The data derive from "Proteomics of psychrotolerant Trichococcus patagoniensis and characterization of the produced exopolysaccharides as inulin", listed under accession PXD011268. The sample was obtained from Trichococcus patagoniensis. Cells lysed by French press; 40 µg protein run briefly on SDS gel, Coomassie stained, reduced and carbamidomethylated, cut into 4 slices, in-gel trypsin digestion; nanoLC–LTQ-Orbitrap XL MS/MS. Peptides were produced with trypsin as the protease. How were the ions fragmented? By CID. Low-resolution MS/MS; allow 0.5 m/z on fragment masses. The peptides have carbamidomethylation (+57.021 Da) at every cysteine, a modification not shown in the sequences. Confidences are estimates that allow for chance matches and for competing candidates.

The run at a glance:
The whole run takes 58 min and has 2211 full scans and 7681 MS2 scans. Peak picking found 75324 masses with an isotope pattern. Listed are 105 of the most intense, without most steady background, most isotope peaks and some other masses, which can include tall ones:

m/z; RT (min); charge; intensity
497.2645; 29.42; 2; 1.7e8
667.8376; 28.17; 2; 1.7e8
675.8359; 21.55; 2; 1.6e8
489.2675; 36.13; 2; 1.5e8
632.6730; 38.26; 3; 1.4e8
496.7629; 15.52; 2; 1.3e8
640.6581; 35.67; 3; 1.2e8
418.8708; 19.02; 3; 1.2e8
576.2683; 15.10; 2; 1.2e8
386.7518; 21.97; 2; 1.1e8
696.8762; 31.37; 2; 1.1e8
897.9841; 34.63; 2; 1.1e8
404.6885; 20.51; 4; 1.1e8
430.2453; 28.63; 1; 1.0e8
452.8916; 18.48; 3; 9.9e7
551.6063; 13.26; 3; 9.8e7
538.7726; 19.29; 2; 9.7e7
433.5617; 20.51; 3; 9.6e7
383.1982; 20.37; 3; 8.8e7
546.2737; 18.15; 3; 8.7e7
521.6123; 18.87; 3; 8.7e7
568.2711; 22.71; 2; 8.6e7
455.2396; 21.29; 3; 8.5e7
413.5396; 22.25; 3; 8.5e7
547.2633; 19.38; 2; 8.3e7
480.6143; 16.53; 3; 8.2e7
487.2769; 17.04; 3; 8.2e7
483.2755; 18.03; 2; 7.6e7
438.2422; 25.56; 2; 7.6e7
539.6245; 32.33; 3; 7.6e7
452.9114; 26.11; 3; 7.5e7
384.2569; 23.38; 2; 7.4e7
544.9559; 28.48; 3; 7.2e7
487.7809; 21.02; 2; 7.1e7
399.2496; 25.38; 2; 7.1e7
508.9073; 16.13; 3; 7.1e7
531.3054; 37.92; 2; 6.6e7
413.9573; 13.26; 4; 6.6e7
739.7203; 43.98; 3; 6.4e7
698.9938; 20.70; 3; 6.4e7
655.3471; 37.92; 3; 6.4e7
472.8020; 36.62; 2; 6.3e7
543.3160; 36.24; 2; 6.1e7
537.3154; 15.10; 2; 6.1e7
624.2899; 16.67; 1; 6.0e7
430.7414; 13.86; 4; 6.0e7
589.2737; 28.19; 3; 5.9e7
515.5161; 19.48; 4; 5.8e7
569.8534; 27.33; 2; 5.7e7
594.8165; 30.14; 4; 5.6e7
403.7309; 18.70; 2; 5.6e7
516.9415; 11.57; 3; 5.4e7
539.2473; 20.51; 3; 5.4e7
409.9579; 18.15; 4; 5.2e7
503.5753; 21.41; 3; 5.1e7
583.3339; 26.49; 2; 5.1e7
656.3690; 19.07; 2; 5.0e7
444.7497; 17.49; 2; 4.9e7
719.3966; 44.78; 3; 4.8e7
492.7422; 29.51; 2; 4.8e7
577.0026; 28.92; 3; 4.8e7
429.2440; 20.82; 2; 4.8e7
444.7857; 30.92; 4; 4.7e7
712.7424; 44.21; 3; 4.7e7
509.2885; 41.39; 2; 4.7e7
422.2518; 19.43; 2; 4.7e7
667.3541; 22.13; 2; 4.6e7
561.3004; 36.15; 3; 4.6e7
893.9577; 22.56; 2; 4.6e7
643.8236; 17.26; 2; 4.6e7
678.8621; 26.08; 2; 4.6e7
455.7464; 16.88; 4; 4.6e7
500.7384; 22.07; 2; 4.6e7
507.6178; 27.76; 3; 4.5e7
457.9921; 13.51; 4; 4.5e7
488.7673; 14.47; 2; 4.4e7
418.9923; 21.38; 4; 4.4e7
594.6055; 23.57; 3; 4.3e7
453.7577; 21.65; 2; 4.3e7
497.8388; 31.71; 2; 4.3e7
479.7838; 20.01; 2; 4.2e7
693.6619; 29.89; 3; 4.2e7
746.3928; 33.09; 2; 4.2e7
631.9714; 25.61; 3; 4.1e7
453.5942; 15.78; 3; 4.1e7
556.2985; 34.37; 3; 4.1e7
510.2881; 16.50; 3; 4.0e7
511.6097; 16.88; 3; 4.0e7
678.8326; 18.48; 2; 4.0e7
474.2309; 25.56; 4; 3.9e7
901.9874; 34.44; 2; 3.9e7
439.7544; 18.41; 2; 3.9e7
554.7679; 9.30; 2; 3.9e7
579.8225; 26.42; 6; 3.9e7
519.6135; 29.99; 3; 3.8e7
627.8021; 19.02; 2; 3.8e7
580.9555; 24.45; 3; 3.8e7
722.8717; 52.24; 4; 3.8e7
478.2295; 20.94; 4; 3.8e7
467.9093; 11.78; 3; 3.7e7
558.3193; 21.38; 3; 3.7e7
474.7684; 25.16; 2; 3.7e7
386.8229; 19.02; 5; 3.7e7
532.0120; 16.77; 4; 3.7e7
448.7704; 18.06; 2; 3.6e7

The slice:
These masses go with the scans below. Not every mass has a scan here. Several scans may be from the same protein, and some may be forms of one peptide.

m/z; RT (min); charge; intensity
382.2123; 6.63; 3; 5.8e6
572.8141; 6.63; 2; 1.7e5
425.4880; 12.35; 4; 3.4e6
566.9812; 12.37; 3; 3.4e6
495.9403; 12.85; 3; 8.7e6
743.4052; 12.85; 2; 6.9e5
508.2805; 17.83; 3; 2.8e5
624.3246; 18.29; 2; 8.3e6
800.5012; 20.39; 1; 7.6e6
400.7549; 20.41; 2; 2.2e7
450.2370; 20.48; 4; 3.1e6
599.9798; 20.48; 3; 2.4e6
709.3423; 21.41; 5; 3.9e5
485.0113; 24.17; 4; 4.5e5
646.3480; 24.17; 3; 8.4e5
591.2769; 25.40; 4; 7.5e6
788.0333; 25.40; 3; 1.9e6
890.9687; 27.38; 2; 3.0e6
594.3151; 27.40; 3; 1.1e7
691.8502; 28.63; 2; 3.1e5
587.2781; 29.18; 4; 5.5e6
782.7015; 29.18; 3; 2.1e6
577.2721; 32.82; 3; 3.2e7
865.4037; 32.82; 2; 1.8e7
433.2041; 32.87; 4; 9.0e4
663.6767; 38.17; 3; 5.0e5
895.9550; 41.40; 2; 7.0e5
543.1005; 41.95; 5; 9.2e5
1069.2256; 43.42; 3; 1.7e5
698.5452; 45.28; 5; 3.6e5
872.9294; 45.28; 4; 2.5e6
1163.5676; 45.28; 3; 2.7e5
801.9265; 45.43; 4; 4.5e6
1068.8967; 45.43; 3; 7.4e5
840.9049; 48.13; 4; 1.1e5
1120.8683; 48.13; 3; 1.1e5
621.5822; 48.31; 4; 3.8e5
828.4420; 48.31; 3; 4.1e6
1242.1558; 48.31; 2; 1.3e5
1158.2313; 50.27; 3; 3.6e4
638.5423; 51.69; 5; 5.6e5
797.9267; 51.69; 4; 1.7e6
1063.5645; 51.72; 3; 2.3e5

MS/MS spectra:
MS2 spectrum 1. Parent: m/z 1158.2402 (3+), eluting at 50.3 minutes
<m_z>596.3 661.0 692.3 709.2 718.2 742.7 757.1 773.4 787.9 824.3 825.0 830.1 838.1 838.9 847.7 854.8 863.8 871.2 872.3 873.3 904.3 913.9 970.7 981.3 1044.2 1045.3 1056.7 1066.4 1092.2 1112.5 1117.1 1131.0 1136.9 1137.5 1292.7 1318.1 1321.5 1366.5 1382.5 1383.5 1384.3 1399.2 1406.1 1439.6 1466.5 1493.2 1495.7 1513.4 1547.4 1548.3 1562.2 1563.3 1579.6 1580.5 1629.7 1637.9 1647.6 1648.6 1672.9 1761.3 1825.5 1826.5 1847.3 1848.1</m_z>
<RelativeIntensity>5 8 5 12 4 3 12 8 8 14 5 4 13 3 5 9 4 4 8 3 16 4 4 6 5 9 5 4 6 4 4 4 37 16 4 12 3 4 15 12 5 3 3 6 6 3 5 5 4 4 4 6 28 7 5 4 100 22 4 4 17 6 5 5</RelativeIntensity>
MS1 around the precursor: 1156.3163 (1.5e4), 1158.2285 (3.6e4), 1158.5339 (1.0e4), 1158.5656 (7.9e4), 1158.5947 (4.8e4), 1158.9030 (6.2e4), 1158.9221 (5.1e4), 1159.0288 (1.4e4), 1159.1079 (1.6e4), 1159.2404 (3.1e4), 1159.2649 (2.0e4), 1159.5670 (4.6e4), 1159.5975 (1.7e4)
Best match: KADPAILEPMM(+15.99)AVEITVPDDYLGDVMGHVSSR
Est. probability: 70%
Other candidates: KADPAILEPM(+15.99)MAVEITVPDDYLGDVMGHVSSR 30%
From: Elongation factor G (fusA, A0A2T5IP98)
Fragment ions under the best match: {"b7": 709.2, "y13(2+)": 718.2, "b14(2+)": 757.1, "y15(2+)": 824.3, "b16-H2O(2+)": 854.8, "b16(2+)": 863.8, "y8": 872.3, "y8 13C": 873.3, "b17-H2O(2+)": 904.3, "y10": 1044.2, "y19(2+)": 1045.3, "b10": 1066.4, "y24(2+)": 1318.1, "b13-NH3": 1366.5, "y25(2+)": 1382.5, "y27(2+)": 1495.7, "y29(2+)": 1579.6, "y15": 1647.6, "y15 13C": 1648.6, "y31(2+)": 1672.9}

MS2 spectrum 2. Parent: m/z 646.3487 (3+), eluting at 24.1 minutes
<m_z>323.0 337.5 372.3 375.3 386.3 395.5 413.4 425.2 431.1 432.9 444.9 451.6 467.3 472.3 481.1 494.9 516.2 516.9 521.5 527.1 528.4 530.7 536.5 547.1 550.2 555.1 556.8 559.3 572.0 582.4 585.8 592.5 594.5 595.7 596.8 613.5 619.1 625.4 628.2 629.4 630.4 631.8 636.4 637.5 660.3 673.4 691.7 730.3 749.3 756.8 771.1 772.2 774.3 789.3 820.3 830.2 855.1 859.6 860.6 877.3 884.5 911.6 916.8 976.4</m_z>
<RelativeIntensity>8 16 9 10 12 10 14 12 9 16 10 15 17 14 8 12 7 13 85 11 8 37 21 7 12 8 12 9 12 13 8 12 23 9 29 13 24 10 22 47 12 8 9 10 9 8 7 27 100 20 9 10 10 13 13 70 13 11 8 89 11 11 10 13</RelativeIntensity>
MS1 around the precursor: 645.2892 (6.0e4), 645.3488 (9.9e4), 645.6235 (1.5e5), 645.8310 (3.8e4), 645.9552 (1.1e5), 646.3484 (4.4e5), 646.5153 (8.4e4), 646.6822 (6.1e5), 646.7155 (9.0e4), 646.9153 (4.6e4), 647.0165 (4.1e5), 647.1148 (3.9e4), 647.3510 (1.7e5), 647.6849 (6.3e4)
Best match: REFKVEATVGAPQVSYR
Est. probability: 99%
From: Elongation factor G (fusA, A0A2T5IP98)
Fragment ions: {"y6(2+)": 375.3, "y3": 425.2, "b8(2+)": 481.1, "b9(2+)": 530.7, "b10(2+)": 559.3, "b5": 660.3, "y6": 749.3, "b14(2+)": 756.8, "b6": 789.3, "y7": 820.3, "y8": 877.3, "y9": 976.4}

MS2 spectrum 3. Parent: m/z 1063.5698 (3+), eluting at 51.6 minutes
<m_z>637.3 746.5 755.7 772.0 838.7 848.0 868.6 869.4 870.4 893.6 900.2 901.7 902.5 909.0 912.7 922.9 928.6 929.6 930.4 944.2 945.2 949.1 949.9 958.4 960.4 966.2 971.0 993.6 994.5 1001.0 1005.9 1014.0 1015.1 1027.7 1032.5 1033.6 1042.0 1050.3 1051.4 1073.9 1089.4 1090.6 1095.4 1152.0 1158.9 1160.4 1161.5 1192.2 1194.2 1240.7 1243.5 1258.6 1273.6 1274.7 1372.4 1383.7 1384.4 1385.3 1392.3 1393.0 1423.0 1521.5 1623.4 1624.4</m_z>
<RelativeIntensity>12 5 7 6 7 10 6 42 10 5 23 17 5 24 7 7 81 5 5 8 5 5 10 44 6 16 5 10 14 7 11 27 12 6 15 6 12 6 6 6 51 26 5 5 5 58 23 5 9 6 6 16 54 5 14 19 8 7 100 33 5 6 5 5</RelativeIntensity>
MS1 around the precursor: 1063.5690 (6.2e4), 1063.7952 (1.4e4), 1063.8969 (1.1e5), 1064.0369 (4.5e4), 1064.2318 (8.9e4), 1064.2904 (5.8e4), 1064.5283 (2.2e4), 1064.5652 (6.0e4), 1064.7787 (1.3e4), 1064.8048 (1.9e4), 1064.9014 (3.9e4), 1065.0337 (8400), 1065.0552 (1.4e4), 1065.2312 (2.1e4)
Best match: EYIPAVEAGLRDAMENGVLAGYPLVDVKAK
Est. probability: 99%
From: Elongation factor G (fusA, A0A2T5IP98)
Fragment ions: {"y12(2+)": 637.3, "y8": 869.4, "y8 13C": 870.4, "b17-H2O(2+) or b17-NH3(2+)": 900.2, "b17(2+)": 909.0, "y27(3+)": 928.6, "b18-NH3(2+) or b18-H2O(2+)": 949.9, "b18(2+)": 958.4, "y28(3+)": 966.2, "b19-H2O(2+)": 1005.9, "y9": 1032.5, "y9 13C": 1033.6, "b20-NH3(2+) or b20-H2O(2+)": 1042.0, "b20(2+)": 1050.3, "y10": 1089.4, "y11 or b22(2+)": 1160.4, "y23(2+)": 1194.2, "y24(2+)": 1258.6, "y12": 1273.6, "y12 13C": 1274.7, "b26(2+) or y13": 1372.4, "y27-NH3(2+) or y27-H2O(2+)": 1383.7, "y27(2+)": 1392.3}

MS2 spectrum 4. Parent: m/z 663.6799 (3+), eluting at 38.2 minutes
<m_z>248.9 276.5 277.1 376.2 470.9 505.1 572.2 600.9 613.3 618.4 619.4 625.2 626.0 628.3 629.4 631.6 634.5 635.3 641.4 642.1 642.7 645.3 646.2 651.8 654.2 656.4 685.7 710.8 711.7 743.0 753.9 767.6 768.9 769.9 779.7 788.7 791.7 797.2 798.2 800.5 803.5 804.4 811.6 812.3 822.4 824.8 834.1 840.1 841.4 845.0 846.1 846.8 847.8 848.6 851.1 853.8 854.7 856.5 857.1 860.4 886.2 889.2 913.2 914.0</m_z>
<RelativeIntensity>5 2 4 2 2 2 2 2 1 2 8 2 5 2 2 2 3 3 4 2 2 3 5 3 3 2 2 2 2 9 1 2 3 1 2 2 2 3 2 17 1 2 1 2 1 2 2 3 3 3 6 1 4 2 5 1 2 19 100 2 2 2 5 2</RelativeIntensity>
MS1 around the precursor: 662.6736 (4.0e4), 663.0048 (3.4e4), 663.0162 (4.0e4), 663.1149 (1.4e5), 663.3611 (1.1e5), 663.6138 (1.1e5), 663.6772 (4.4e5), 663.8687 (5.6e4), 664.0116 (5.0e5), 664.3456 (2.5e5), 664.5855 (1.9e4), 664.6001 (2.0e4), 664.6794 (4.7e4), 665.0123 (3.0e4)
Best match: YLLDNGLLHGDCLTVTGK
Est. probability: 90%
From: Dihydroxy-acid dehydratase (ilvD, A0A2T5IEG6)
Fragment ions: {"b2": 277.1, "y11(2+)": 600.9, "b5": 619.4, "y14(2+) or b13(2+)": 743.0, "y15(2+)": 800.5, "y16(2+)": 857.1}

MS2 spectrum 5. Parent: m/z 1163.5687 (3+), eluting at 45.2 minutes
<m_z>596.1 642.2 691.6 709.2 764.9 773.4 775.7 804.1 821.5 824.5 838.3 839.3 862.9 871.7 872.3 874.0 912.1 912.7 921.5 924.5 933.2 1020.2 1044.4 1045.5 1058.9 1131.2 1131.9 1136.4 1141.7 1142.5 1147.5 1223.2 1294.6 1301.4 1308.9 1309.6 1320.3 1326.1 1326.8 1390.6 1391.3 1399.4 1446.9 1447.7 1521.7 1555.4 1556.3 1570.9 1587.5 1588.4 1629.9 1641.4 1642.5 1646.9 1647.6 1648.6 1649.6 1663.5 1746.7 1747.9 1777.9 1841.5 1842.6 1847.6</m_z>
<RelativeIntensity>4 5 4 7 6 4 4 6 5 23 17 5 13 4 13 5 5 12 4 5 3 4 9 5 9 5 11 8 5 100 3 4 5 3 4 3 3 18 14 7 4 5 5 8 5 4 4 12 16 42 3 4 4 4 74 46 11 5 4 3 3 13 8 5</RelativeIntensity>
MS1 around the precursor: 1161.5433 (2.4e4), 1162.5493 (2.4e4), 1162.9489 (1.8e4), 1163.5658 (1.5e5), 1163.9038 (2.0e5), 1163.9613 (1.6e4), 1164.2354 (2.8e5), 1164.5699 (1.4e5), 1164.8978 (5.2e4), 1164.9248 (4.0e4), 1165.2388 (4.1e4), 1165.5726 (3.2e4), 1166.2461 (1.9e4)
Best match: KADPAILEPM(+15.99)M(+15.99)AVEITVPDDYLGDVMGHVSSR
Est. probability: 99%
From: Elongation factor G (fusA, A0A2T5IP98)
Fragment ions: {"b6": 596.1, "y6": 642.2, "b7": 709.2, "b14(2+)": 764.9, "y14(2+)": 775.7, "y15(2+)": 824.5, "b8": 838.3, "b8 13C": 839.3, "b16-H2O(2+)": 862.9, "b16(2+)": 871.7, "y8": 872.3, "b17-H2O(2+) or b17-NH3(2+)": 912.7, "y17(2+)": 924.5, "y10": 1044.4, "y29(3+)": 1058.9, "b24(2+)": 1308.9, "y24(2+)": 1326.1, "y25(2+)": 1390.6, "b13": 1399.4, "b29(2+)": 1570.9, "y29(2+)": 1587.5, "y15": 1647.6, "y15 13C": 1648.6, "y16": 1746.7, "y16 13C": 1747.9, "y17": 1847.6}

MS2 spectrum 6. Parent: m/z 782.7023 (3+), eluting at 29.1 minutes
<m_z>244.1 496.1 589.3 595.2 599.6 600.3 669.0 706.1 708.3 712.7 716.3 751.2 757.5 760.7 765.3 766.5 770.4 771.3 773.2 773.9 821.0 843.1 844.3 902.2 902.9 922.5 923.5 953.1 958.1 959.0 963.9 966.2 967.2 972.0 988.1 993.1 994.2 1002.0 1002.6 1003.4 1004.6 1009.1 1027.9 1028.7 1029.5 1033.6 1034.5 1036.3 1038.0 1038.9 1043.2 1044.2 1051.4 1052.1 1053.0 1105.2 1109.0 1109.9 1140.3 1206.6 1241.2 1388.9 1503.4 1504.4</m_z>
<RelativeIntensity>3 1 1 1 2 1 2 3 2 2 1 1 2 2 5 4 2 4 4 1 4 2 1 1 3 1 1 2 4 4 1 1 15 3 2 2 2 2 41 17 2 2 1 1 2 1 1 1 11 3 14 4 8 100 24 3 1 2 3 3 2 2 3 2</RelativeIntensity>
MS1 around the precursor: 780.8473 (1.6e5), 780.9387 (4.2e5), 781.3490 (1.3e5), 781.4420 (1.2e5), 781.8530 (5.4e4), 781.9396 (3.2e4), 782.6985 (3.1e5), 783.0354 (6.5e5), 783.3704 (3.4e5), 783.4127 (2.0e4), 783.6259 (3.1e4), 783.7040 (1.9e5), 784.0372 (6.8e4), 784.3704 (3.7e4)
Best match: SSTQGRGTFSMTFDHYEAVPK
Est. probability: 99%
From: Elongation factor G (fusA, A0A2T5IP98)
Fragment ions: {"y2": 244.1, "y6": 706.1, "b15(2+)": 821.0, "y7": 843.1, "y7 13C": 844.3, "b17(2+)": 967.2, "y17(2+)": 972.0, "b18(2+)": 1002.6, "b19-H2O(2+) or b19-NH3(2+)": 1043.2, "b19(2+)": 1052.1, "y9": 1105.2, "b11": 1140.3, "y10": 1206.6, "b14": 1503.4, "b14 13C": 1504.4}

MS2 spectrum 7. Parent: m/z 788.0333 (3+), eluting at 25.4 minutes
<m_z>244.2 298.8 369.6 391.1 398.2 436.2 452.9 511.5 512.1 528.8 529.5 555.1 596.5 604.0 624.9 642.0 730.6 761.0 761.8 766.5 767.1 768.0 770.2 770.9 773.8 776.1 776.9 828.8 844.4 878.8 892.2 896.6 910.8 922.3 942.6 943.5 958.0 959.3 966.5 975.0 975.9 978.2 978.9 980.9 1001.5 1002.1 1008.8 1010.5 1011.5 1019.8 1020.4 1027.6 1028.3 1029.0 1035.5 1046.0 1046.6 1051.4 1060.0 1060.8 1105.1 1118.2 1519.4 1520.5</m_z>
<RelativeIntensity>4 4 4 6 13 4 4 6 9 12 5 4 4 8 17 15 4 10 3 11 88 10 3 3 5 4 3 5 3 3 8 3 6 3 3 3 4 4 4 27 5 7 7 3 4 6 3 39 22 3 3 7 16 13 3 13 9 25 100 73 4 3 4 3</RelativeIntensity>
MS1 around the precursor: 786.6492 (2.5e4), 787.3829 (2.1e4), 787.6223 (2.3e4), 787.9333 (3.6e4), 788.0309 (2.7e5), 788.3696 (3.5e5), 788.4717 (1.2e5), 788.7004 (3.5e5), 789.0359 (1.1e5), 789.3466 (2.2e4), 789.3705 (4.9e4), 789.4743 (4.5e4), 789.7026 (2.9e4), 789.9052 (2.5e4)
Relative to scan 6, this peptide measures about 15.99 Da heavier. Recurring here: that scan's y2. Moved by the same mass, divided by the ion's charge: scan 6's b15(2+) to 828.8, b17(2+) to 975.0, b18(2+) to 1010.5, b19(2+) to 1060.0.
Best match: SSTQGRGTFSM(+15.99)TFDHYEAVPK
Est. probability: 99%
From: Elongation factor G (fusA, A0A2T5IP98)
Fragment ions: {"y2": 244.2, "y10(2+)": 604.0, "b15(2+)": 828.8, "b9": 922.3, "b17(2+)": 975.0, "b18-H2O(2+)": 1001.5, "b18(2+)": 1010.5, "b19-H2O(2+) or b19-NH3(2+)": 1051.4, "b19(2+)": 1060.0}

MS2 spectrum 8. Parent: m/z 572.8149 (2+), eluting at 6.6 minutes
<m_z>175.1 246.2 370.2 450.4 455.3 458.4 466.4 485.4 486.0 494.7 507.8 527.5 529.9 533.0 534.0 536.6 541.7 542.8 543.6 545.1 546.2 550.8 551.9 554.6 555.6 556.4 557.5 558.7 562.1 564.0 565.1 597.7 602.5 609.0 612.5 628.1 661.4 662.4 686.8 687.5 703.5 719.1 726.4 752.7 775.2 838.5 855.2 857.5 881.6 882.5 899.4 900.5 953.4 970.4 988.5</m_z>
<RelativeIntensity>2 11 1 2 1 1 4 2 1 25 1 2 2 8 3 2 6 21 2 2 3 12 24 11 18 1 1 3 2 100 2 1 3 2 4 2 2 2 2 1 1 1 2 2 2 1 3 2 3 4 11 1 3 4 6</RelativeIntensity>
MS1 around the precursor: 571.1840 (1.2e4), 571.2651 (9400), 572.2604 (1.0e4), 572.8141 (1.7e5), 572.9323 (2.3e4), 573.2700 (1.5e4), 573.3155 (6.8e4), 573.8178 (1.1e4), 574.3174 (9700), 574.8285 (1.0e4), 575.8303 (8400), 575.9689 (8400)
Best match: RGRIEGTEAR
Est. probability: 99%
From: Elongation factor G (fusA, A0A2T5IP98)
Fragment ions: {"y2": 246.2, "y9(2+)": 494.7, "y5": 533.0, "y5 13C": 534.0, "p-H2O(2+)": 564.0, "b5": 612.5, "y7": 775.2, "b8-H2O": 881.6, "b8-NH3": 882.5, "b8": 899.4, "b8 13C": 900.5, "b9-NH3": 953.4, "y9": 988.5}

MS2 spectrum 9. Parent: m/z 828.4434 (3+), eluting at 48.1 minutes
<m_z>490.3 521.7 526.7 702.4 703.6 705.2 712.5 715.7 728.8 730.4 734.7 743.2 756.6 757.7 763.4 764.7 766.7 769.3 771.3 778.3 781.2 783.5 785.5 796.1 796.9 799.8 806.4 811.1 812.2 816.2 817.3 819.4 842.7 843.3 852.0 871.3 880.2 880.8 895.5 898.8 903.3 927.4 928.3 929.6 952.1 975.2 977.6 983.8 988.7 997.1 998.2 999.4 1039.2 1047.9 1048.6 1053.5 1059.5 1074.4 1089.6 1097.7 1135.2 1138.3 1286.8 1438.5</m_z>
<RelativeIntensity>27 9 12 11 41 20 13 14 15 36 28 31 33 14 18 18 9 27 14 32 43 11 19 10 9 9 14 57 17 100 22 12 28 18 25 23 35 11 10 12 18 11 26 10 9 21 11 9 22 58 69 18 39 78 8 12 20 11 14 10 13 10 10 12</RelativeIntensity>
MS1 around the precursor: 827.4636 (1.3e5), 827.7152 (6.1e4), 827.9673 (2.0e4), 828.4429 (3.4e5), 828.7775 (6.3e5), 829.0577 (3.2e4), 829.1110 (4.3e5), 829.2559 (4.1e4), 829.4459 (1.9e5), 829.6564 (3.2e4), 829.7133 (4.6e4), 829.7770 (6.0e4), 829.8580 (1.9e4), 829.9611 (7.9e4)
Best match: GNAQIVKSSIPLSEMFGYATTLR
Est. probability: 90%
From: Elongation factor G (fusA, A0A2T5IP98)
Fragment ions: {"y4": 490.3, "y19(3+)": 705.2, "y13(2+)": 743.2, "y7-H2O": 763.4, "b15-H2O(2+)": 769.3, "b15(2+)": 778.3, "y7": 781.2, "y14(2+)": 799.8, "b16(2+)": 852.0, "b17(2+)": 880.2, "y8": 928.3, "b19(2+)": 997.1, "b20-H2O(2+)": 1039.2, "b20(2+)": 1047.9, "y9": 1059.5, "b21-H2O(2+)": 1089.6}

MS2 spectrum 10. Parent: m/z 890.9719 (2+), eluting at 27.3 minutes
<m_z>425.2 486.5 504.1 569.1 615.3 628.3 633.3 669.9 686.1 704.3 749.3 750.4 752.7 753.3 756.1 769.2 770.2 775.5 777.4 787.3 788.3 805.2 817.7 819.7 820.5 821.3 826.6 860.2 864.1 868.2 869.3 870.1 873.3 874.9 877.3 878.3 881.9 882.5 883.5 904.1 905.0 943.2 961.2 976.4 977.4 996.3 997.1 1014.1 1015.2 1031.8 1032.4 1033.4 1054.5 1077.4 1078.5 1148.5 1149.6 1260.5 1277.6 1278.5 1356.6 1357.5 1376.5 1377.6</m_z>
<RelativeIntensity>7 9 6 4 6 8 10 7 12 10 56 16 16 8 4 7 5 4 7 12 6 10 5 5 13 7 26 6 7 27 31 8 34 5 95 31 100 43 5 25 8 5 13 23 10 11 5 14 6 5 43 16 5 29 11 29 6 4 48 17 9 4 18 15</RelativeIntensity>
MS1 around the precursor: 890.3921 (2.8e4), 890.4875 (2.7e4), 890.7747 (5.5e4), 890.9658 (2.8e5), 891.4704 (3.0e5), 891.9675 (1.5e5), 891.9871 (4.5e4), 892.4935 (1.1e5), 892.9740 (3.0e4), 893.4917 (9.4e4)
Compared with scan 2, this peptide measures about 156.10 Da lighter. Shared peaks include scan 2's y3, y6, y7, y8 and y9. Moved by the same mass: that scan's b5 to 504.1 (b4 here), b6 to 633.3 (b5 here).
Best match: EFKVEATVGAPQVSYR
Est. probability: 99%
From: Elongation factor G (fusA, A0A2T5IP98)
Fragment ions: {"y3": 425.2, "b4": 504.1, "b5-H2O": 615.3, "b5": 633.3, "b6-H2O": 686.1, "b6": 704.3, "y6": 749.3, "y6 13C": 750.4, "y14(2+)": 752.7, "a7": 777.4, "b7-H2O": 787.3, "b7": 805.2, "y7": 820.5, "y7 13C": 821.3, "y15(2+)": 826.6, "y8-NH3": 860.2, "y8": 877.3, "y8 13C": 878.3, "p-H2O(2+)": 881.9, "b9": 961.2, "y9": 976.4, "y9 13C": 977.4, "b10": 1032.4, "b10 13C": 1033.4, "y10": 1077.4, "y10 13C": 1078.5, "y11": 1148.5, "y11 13C": 1149.6, "y12-NH3": 1260.5, "y12": 1277.6, "y12 13C": 1278.5, "b13": 1356.6, "b13 13C": 1357.5, "y13": 1376.5, "y13 13C": 1377.6}

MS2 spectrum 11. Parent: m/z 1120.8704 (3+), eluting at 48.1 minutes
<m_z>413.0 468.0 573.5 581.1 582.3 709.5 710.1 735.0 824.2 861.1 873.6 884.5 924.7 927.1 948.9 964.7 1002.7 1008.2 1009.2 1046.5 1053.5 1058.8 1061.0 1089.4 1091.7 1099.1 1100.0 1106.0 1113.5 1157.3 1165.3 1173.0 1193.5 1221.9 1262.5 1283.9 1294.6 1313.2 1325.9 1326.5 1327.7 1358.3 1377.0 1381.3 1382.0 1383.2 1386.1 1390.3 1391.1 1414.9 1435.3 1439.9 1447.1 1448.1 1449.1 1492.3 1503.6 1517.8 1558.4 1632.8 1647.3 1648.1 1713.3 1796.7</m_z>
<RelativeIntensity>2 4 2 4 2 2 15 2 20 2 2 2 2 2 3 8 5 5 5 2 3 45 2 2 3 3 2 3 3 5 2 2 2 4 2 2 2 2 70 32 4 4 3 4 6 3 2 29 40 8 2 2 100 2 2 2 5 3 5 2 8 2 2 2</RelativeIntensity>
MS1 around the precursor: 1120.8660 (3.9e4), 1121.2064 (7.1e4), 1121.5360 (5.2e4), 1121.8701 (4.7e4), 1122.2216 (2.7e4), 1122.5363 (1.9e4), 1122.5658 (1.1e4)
Relative to scan 5, this peptide measures about 128.09 Da lighter. Recurring here: scan 5's y15(2+), y17(2+), y24(2+), y25(2+) and y29(3+). Moved by the same mass: that scan's b6 to 468.0 (b5 here), b7 to 581.1 (b6 here), b8 to 710.1 (b7 here).
Best match: ADPAILEPM(+15.99)M(+15.99)AVEITVPDDYLGDVMGHVSSR
Est. probability: 90%
From: Elongation factor G (fusA, A0A2T5IP98)
Fragment ions: {"b5": 468.0, "b6": 581.1, "b7": 710.1, "y15(2+)": 824.2, "y16(2+)": 873.6, "y17(2+)": 924.7, "y29(3+)": 1058.8, "y11": 1157.3, "y24(2+)": 1325.9, "y25(2+)": 1391.1, "y26(2+)": 1447.1, "y27(2+)": 1503.6}

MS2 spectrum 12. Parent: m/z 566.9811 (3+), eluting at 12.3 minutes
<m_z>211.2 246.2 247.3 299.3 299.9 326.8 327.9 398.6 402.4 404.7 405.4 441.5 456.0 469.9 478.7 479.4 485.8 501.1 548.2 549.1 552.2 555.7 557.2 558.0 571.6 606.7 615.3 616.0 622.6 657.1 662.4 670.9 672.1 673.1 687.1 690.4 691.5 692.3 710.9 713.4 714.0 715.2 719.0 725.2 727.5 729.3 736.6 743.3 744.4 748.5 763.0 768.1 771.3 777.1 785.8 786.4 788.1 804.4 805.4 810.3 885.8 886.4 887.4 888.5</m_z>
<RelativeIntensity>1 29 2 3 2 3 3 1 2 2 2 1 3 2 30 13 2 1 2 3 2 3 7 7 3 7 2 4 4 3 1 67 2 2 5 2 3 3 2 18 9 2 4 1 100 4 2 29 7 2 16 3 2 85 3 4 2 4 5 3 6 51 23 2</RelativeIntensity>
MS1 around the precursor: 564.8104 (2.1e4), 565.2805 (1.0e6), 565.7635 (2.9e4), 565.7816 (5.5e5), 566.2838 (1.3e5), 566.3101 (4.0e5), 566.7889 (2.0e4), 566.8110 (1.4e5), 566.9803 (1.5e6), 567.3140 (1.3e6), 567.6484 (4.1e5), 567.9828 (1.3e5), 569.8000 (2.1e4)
Best match: GRIEGTEARGNAQIVK
Est. probability: 99%
From: Elongation factor G (fusA, A0A2T5IP98)
Fragment ions: {"y2": 246.2, "y9(2+)": 478.7, "b12(2+)": 606.7, "b13(2+)": 670.9, "b14(2+)": 727.5, "y7": 729.3, "b7 or y14(2+)": 743.3, "b15(2+)": 777.1}

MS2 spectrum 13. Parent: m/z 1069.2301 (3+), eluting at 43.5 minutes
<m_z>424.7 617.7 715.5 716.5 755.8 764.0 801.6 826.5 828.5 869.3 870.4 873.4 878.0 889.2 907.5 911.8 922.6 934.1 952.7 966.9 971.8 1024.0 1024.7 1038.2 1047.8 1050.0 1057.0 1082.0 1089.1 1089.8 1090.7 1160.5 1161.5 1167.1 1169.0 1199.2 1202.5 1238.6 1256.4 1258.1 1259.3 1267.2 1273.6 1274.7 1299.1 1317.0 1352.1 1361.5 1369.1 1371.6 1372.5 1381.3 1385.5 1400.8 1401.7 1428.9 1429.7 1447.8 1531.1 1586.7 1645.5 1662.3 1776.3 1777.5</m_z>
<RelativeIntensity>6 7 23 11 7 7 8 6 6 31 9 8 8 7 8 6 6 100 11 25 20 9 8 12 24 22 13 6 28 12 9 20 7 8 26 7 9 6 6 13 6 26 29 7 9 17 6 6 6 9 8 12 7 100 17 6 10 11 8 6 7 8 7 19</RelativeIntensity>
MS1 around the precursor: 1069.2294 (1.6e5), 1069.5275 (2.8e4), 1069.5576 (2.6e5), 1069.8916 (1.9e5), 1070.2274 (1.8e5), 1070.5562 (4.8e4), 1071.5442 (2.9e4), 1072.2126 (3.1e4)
Relative to scan 3, the neutral mass is about 16.98 Da heavier. The peaks in common include that scan's y8 and y12. Shifted by that mass, divided by the ion's charge: scan 3's b18(2+) to 966.9, y23(2+) to 1202.5, y24(2+) to 1267.2, y27(2+) to 1400.8, y27(3+) to 934.1.
Best match: EYIPAVEAGLRDAM(+15.99)EN(+0.98)GVLAGYPLVDVKAK
Est. probability: 95%
From: Elongation factor G (fusA, A0A2T5IP98)
Fragment ions: {"y14(2+)": 715.5, "y15-H2O(2+)": 764.0, "y16-H2O(2+)": 828.5, "y8": 869.3, "y8 13C": 870.4, "b8": 873.4, "b16(2+)": 889.2, "y27(3+)": 934.1, "b18(2+)": 966.9, "y28(3+)": 971.8, "b20-H2O(2+)": 1050.0, "y20(2+)": 1082.0, "y11": 1160.5, "y11 13C": 1161.5, "y22(2+)": 1167.1, "b22(2+)": 1169.0, "y23(2+)": 1202.5, "y24-H2O(2+)": 1258.1, "y24(2+)": 1267.2, "y12": 1273.6, "y12 13C": 1274.7, "y25(2+)": 1317.0, "y26(2+)": 1352.1, "b26(2+)": 1381.3, "b13": 1385.5, "y27(2+)": 1400.8, "y14": 1429.7}

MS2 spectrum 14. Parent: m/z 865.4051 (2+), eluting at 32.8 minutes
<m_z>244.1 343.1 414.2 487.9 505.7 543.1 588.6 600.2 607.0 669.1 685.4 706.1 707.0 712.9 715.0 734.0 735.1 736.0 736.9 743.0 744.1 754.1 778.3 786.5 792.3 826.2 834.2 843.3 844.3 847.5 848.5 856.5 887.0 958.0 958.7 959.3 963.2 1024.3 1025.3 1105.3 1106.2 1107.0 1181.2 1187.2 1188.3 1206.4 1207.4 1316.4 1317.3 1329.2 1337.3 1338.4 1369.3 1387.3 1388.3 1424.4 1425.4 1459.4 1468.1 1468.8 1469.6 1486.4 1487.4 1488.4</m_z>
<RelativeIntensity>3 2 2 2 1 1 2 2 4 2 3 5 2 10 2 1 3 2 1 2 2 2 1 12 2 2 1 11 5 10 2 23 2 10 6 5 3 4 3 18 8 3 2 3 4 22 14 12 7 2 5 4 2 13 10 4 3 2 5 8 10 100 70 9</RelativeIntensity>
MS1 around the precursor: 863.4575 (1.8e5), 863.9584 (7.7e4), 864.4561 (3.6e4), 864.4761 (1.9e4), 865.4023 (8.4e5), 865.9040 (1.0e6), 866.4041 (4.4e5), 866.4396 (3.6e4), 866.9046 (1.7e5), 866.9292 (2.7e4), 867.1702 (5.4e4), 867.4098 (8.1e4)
Relative to scan 6, the neutral mass is about 616.29 Da lighter. The peaks in common include scan 6's y2, y6, y7, y9 and y10. Moved by the same mass: that scan's b14 to 887.0 (b8 here).
Best match: GTFSMTFDHYEAVPK
Est. probability: 99%
From: Elongation factor G (fusA, A0A2T5IP98)
Fragment ions: {"y2": 244.1, "y3": 343.1, "y4": 414.2, "y5": 543.1, "b6-H2O": 607.0, "y6": 706.1, "y6 13C": 707.0, "y12(2+)": 712.9, "b7-H2O": 754.1, "y13(2+)": 786.5, "b14(2+)": 792.3, "y7": 843.3, "y7 13C": 844.3, "p-H2O(2+)": 856.5, "b8": 887.0, "b9": 1024.3, "b9 13C": 1025.3, "y9": 1105.3, "y9 13C": 1106.2, "b10": 1187.2, "y10-H2O": 1188.3, "y10": 1206.4, "y10 13C": 1207.4, "b11": 1316.4, "b11 13C": 1317.3, "y11": 1337.3, "y11 13C": 1338.4, "b12": 1387.3, "b12 13C": 1388.3, "y12": 1424.4, "y12 13C": 1425.4, "b13": 1486.4, "b13 13C": 1487.4}

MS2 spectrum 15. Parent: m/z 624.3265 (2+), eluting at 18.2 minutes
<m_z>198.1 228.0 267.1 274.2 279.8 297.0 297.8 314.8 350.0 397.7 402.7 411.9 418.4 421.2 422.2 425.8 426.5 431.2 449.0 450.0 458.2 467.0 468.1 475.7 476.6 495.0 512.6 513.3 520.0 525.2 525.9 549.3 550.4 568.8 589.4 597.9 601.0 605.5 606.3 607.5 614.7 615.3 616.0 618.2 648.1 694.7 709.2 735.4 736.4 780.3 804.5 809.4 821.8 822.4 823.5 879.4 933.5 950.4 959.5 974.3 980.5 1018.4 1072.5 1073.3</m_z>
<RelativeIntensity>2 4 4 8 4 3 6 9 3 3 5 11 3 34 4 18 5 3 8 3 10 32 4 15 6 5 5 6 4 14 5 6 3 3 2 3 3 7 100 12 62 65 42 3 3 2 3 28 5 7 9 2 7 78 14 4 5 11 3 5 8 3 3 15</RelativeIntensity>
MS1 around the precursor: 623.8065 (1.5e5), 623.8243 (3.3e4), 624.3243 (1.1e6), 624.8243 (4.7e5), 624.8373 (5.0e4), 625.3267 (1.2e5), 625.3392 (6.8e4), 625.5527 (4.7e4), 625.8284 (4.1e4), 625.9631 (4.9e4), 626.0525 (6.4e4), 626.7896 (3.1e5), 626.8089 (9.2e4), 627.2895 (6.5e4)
Best match: (-17.03)-QSVQSEGKFVR
Est. probability: 99%
From: Elongation factor G (fusA, A0A2T5IP98)
Fragment ions: {"y2": 274.2, "y7(2+)": 411.9, "y3": 421.2, "y3 13C": 422.2, "y8(2+)": 475.7, "b5": 513.3, "y9(2+)": 525.2, "y4": 549.3, "y4 13C": 550.4, "y5-NH3": 589.4, "y5": 606.3, "p-H2O(2+)": 615.3, "y6": 735.4, "y6 13C": 736.4, "y7-H2O": 804.5, "b8-H2O": 809.4, "y7": 822.4, "y7 13C": 823.5, "y8-NH3": 933.5, "y8": 950.4, "b9": 974.3, "b10": 1073.3}

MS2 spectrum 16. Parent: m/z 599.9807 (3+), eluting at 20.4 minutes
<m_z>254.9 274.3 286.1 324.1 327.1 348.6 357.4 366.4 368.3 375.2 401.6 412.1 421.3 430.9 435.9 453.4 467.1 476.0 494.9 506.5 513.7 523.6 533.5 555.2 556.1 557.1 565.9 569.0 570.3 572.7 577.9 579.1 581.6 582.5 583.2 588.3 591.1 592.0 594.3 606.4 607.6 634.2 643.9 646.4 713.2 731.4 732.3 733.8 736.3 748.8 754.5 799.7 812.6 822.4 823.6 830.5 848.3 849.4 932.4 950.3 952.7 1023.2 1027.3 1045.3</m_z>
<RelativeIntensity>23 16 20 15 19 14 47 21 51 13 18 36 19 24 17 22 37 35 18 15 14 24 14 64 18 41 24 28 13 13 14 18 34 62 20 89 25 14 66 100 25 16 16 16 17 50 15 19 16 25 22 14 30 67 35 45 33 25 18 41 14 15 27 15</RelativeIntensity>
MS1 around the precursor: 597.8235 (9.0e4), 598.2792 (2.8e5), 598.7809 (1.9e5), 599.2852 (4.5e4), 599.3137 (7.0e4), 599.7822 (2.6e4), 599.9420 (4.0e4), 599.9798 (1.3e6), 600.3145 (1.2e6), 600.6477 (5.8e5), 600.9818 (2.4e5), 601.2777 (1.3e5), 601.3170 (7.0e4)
Compared with scan 15, this peptide measures about 550.28 Da heavier. Recurring here: scan 15's y2, y3, y5, y7, y7(2+), y8 and y8(2+).
Best match: ETFRQSVQSEGKFVR
Est. probability: 99%
From: Elongation factor G (fusA, A0A2T5IP98)
Fragment ions: {"y2": 274.3, "y6(2+)": 368.3, "b6(2+)": 375.2, "y7(2+)": 412.1, "y3": 421.3, "y8(2+)": 476.0, "y14(3+)": 557.1, "y10(2+)": 569.0, "p-H2O(3+)": 594.3, "y5": 606.4, "b14(2+)": 812.6, "y7": 822.4, "y7 13C": 823.6, "b7": 848.3, "y8": 950.3}

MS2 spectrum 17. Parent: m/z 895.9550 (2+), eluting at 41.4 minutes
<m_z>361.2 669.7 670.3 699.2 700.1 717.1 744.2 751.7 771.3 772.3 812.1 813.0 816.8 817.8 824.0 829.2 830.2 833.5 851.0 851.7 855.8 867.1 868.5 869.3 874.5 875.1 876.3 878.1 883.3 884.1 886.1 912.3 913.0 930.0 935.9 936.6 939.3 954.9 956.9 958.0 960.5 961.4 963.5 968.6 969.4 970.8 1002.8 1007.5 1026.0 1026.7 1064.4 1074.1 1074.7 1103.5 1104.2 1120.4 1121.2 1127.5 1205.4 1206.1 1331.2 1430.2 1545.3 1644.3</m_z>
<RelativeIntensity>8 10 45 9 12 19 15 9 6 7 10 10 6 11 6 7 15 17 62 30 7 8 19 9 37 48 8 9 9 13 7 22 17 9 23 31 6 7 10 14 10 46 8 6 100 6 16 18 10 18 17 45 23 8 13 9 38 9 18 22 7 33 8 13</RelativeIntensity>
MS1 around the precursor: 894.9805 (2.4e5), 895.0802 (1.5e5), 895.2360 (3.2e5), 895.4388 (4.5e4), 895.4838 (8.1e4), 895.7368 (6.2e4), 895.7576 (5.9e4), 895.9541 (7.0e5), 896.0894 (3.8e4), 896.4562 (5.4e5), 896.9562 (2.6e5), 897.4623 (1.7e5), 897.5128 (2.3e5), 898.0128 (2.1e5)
Best match: DAMENGVLAGYPLVDVK
Est. probability: 99%
From: Elongation factor G (fusA, A0A2T5IP98)
Fragment ions: {"y3": 361.2, "y6": 670.3, "b7-H2O": 699.2, "b7-NH3": 700.1, "b7": 717.1, "y16-H2O(2+)": 829.2, "b8": 830.2, "y7": 833.5, "b9-H2O": 883.3, "y9": 961.4, "y10": 1074.7, "b11": 1121.2}

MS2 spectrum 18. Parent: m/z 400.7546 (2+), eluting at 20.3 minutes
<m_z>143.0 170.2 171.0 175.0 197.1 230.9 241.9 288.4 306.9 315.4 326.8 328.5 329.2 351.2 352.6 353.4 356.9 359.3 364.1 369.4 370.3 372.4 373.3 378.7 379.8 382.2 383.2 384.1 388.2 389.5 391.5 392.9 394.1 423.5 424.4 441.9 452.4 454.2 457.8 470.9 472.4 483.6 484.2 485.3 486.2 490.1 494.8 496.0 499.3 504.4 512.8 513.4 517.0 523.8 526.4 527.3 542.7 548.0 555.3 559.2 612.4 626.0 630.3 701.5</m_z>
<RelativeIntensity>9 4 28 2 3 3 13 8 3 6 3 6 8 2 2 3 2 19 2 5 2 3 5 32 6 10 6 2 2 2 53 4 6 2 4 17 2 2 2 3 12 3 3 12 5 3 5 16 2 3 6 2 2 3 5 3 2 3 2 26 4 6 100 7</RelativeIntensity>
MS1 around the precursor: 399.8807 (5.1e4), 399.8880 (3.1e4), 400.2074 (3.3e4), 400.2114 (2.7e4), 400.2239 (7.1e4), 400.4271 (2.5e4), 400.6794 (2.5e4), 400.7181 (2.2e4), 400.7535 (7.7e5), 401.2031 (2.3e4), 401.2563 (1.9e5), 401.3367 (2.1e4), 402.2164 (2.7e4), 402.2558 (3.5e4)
Best match: VAASLALR
Est. probability: 99%
From: Elongation factor G (fusA, A0A2T5IP98)
Fragment ions: {"a2": 143.0, "b2": 171.0, "b3": 241.9, "y2": 288.4, "b4": 329.2, "y3": 359.3, "p-H2O(2+)": 391.5, "y4": 472.4, "a6": 485.3, "b6": 513.4, "y5": 559.2, "y6-H2O": 612.4, "y6": 630.3, "y7": 701.5}

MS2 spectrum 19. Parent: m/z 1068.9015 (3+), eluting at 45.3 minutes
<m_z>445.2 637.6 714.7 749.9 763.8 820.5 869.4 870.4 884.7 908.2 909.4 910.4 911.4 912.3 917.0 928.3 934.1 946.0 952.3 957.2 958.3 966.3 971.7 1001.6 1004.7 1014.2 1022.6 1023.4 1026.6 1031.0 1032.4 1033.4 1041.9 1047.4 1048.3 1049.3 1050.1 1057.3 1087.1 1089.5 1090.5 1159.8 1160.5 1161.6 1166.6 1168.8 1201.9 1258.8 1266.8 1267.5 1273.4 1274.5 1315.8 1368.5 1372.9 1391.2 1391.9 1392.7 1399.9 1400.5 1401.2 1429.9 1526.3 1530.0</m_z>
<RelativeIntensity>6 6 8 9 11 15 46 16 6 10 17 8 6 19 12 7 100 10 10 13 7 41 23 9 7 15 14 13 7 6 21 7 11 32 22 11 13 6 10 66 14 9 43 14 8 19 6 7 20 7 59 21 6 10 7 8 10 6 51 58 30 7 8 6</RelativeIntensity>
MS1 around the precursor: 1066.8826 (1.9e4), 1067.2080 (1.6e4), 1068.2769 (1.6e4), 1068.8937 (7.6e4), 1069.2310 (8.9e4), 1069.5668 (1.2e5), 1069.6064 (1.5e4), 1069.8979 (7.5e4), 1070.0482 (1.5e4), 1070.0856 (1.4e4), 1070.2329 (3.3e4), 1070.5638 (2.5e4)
Against scan 13, this peptide measures about 0.99 Da lighter. The peaks in common include scan 13's b22(2+), y8, y11, y24(2+), y27(2+), y27(3+) and y28(3+).
Best match: EYIPAVEAGLRDAM(+15.99)ENGVLAGYPLVDVKAK
Est. probability: 99%
From: Elongation factor G (fusA, A0A2T5IP98)
Fragment ions: {"y4": 445.2, "y8": 869.4, "y8 13C": 870.4, "b9-H2O": 912.3, "b17(2+)": 917.0, "y27(3+)": 934.1, "y18(2+)": 946.0, "b18-H2O(2+)": 957.2, "b18(2+)": 966.3, "y28(3+)": 971.7, "y9": 1032.4, "y9 13C": 1033.4, "b21(2+)": 1087.1, "y10": 1089.5, "y10 13C": 1090.5, "y11": 1160.5, "y11 13C": 1161.6, "y22(2+)": 1166.6, "b22(2+)": 1168.8, "y23(2+)": 1201.9, "y24(2+)": 1266.8, "b24(2+) or y12": 1273.4, "b13-NH3": 1368.5, "y13": 1372.9, "y27-H2O(2+)": 1391.2, "y27(2+)": 1400.5}

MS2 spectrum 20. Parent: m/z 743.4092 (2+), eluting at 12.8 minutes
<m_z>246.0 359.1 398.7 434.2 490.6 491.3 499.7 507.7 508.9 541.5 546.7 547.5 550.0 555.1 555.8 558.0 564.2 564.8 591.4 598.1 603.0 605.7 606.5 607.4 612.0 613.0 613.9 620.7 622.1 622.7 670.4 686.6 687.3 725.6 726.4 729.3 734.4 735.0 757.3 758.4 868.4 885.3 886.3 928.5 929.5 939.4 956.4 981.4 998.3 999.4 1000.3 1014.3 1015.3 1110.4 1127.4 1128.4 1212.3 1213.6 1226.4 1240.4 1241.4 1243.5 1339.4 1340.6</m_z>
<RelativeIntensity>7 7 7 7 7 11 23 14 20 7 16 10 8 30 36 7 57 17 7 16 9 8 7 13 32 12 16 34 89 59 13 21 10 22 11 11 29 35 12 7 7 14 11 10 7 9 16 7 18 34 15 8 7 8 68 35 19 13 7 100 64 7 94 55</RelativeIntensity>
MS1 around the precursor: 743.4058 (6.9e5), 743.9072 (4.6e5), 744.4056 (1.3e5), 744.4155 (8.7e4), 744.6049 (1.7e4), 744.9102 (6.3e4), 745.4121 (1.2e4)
Relative to scan 12, the neutral mass is about 213.12 Da lighter. Shared peaks include that scan's y2 and y7. Shifted by that mass, divided by the ion's charge: that scan's b13(2+) to 564.2 (b11(2+) here), b14(2+) to 620.7 (b12(2+) here), b15(2+) to 670.4 (b13(2+) here).
Best match: IEGTEARGNAQIVK
Est. probability: 99%
From: Elongation factor G (fusA, A0A2T5IP98)
Fragment ions: {"y2": 246.0, "y3": 359.1, "y5": 558.0, "b11(2+)": 564.2, "b12(2+)": 620.7, "y12(2+)": 622.1, "b13(2+)": 670.4, "y7": 729.3, "p-H2O(2+)": 734.4, "b7": 757.3, "b7 13C": 758.4, "y8-NH3": 868.4, "y8": 885.3, "b9": 928.5, "b9 13C": 929.5, "y9-NH3": 939.4, "y9": 956.4, "b10-H2O": 981.4, "b10": 999.4, "b10 13C": 1000.3, "b11-NH3": 1110.4, "b11": 1127.4, "b11 13C": 1128.4, "y12-NH3": 1226.4, "b12": 1240.4, "b12 13C": 1241.4, "y12": 1243.5, "b13": 1339.4, "b13 13C": 1340.6}

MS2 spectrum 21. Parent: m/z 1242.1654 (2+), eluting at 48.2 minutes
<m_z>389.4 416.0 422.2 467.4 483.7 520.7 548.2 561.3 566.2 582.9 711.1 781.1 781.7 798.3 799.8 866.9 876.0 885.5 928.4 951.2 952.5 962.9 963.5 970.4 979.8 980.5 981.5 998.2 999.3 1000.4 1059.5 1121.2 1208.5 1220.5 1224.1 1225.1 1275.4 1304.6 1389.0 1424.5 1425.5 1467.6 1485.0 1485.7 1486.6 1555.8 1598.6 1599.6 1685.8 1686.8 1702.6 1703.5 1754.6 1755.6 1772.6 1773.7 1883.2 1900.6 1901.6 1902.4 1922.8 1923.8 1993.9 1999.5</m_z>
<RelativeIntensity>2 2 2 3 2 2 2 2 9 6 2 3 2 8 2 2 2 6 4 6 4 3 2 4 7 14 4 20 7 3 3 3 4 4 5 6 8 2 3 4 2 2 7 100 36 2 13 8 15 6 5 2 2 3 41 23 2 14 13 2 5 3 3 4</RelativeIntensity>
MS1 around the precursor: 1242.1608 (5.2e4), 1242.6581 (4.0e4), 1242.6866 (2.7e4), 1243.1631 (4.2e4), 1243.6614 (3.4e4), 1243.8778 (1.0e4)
Best match: GNAQIVKSSIPLSEMFGYATTLR
Est. probability: 99%
From: Elongation factor G (fusA, A0A2T5IP98)
Fragment ions: {"b6-NH3": 566.2, "b7": 711.1, "b8": 798.3, "b9": 885.5, "y8": 928.4, "a10": 970.4, "b10-H2O": 980.5, "b10": 998.2, "b10 13C": 999.3, "y9": 1059.5, "y20(2+)": 1121.2, "b12": 1208.5, "y11": 1275.4, "b14": 1424.5, "b14 13C": 1425.5, "y13-H2O": 1467.6, "y13": 1485.7, "y13 13C": 1486.6, "b15": 1555.8, "y14": 1598.6, "y14 13C": 1599.6, "y15": 1685.8, "y15 13C": 1686.8, "b16": 1702.6, "b16 13C": 1703.5, "y16-H2O": 1754.6, "y16-H2O 13C": 1755.6, "y16": 1772.6, "y16 13C": 1773.7, "y17": 1900.6, "y17 13C": 1901.6, "b18": 1922.8, "b18 13C": 1923.8, "b19": 1993.9}

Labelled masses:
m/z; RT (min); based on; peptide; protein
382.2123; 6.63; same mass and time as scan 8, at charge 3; RGRIEGTEAR; fusA
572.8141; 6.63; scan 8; RGRIEGTEAR; fusA
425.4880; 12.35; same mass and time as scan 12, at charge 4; GRIEGTEARGNAQIVK; fusA
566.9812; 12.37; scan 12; GRIEGTEARGNAQIVK; fusA
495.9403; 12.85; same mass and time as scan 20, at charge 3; IEGTEARGNAQIVK; fusA
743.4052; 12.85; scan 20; IEGTEARGNAQIVK; fusA
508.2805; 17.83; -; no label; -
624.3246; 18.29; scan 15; (-17.03)-QSVQSEGKFVR; fusA
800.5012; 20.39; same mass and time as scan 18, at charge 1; VAASLALR; fusA
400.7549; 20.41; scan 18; VAASLALR; fusA
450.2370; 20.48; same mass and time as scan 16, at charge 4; ETFRQSVQSEGKFVR; fusA
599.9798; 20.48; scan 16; ETFRQSVQSEGKFVR; fusA
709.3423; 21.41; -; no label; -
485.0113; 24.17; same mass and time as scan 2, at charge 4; REFKVEATVGAPQVSYR; fusA
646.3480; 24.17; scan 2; REFKVEATVGAPQVSYR; fusA
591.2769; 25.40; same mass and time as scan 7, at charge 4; SSTQGRGTFSM(+15.99)TFDHYEAVPK; fusA
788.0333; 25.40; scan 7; SSTQGRGTFSM(+15.99)TFDHYEAVPK; fusA
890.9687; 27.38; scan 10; EFKVEATVGAPQVSYR; fusA
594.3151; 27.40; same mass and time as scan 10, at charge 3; EFKVEATVGAPQVSYR; fusA
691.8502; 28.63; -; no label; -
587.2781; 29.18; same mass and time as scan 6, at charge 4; SSTQGRGTFSMTFDHYEAVPK; fusA
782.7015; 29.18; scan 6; SSTQGRGTFSMTFDHYEAVPK; fusA
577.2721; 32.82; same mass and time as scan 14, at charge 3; GTFSMTFDHYEAVPK; fusA
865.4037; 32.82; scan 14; GTFSMTFDHYEAVPK; fusA
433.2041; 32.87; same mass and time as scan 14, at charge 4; GTFSMTFDHYEAVPK; fusA
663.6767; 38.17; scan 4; YLLDNGLLHGDCLTVTGK; ilvD
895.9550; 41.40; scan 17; DAMENGVLAGYPLVDVK; fusA
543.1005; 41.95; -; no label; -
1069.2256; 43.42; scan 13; EYIPAVEAGLRDAM(+15.99)EN(+0.98)GVLAGYPLVDVKAK; fusA
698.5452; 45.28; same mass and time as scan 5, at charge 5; KADPAILEPM(+15.99)M(+15.99)AVEITVPDDYLGDVMGHVSSR; fusA
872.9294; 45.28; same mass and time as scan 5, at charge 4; KADPAILEPM(+15.99)M(+15.99)AVEITVPDDYLGDVMGHVSSR; fusA
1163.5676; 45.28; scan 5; KADPAILEPM(+15.99)M(+15.99)AVEITVPDDYLGDVMGHVSSR; fusA
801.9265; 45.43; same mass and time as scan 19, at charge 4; EYIPAVEAGLRDAM(+15.99)ENGVLAGYPLVDVKAK; fusA
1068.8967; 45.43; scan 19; EYIPAVEAGLRDAM(+15.99)ENGVLAGYPLVDVKAK; fusA
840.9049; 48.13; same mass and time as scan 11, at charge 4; ADPAILEPM(+15.99)M(+15.99)AVEITVPDDYLGDVMGHVSSR; fusA
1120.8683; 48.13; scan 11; ADPAILEPM(+15.99)M(+15.99)AVEITVPDDYLGDVMGHVSSR; fusA
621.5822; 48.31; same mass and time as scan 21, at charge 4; GNAQIVKSSIPLSEMFGYATTLR; fusA
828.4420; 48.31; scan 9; GNAQIVKSSIPLSEMFGYATTLR; fusA
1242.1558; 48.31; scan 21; GNAQIVKSSIPLSEMFGYATTLR; fusA
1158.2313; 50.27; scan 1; KADPAILEPMM(+15.99)AVEITVPDDYLGDVMGHVSSR (site uncertain); fusA
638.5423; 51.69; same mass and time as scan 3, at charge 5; EYIPAVEAGLRDAMENGVLAGYPLVDVKAK; fusA
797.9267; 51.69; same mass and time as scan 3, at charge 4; EYIPAVEAGLRDAMENGVLAGYPLVDVKAK; fusA
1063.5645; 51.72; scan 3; EYIPAVEAGLRDAMENGVLAGYPLVDVKAK; fusA

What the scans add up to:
- Scans 1, 2, 3, 5, 6, 7, 8, 9, 10, 11, 12, 13, 14, 15, 16, 17, 18, 19, 20 and 21: 15 peptides of Elongation factor G (fusA, A0A2T5IP98). These scans cover residues 467-498, 536-565, 583-590 and 595-680 of its 696 residues.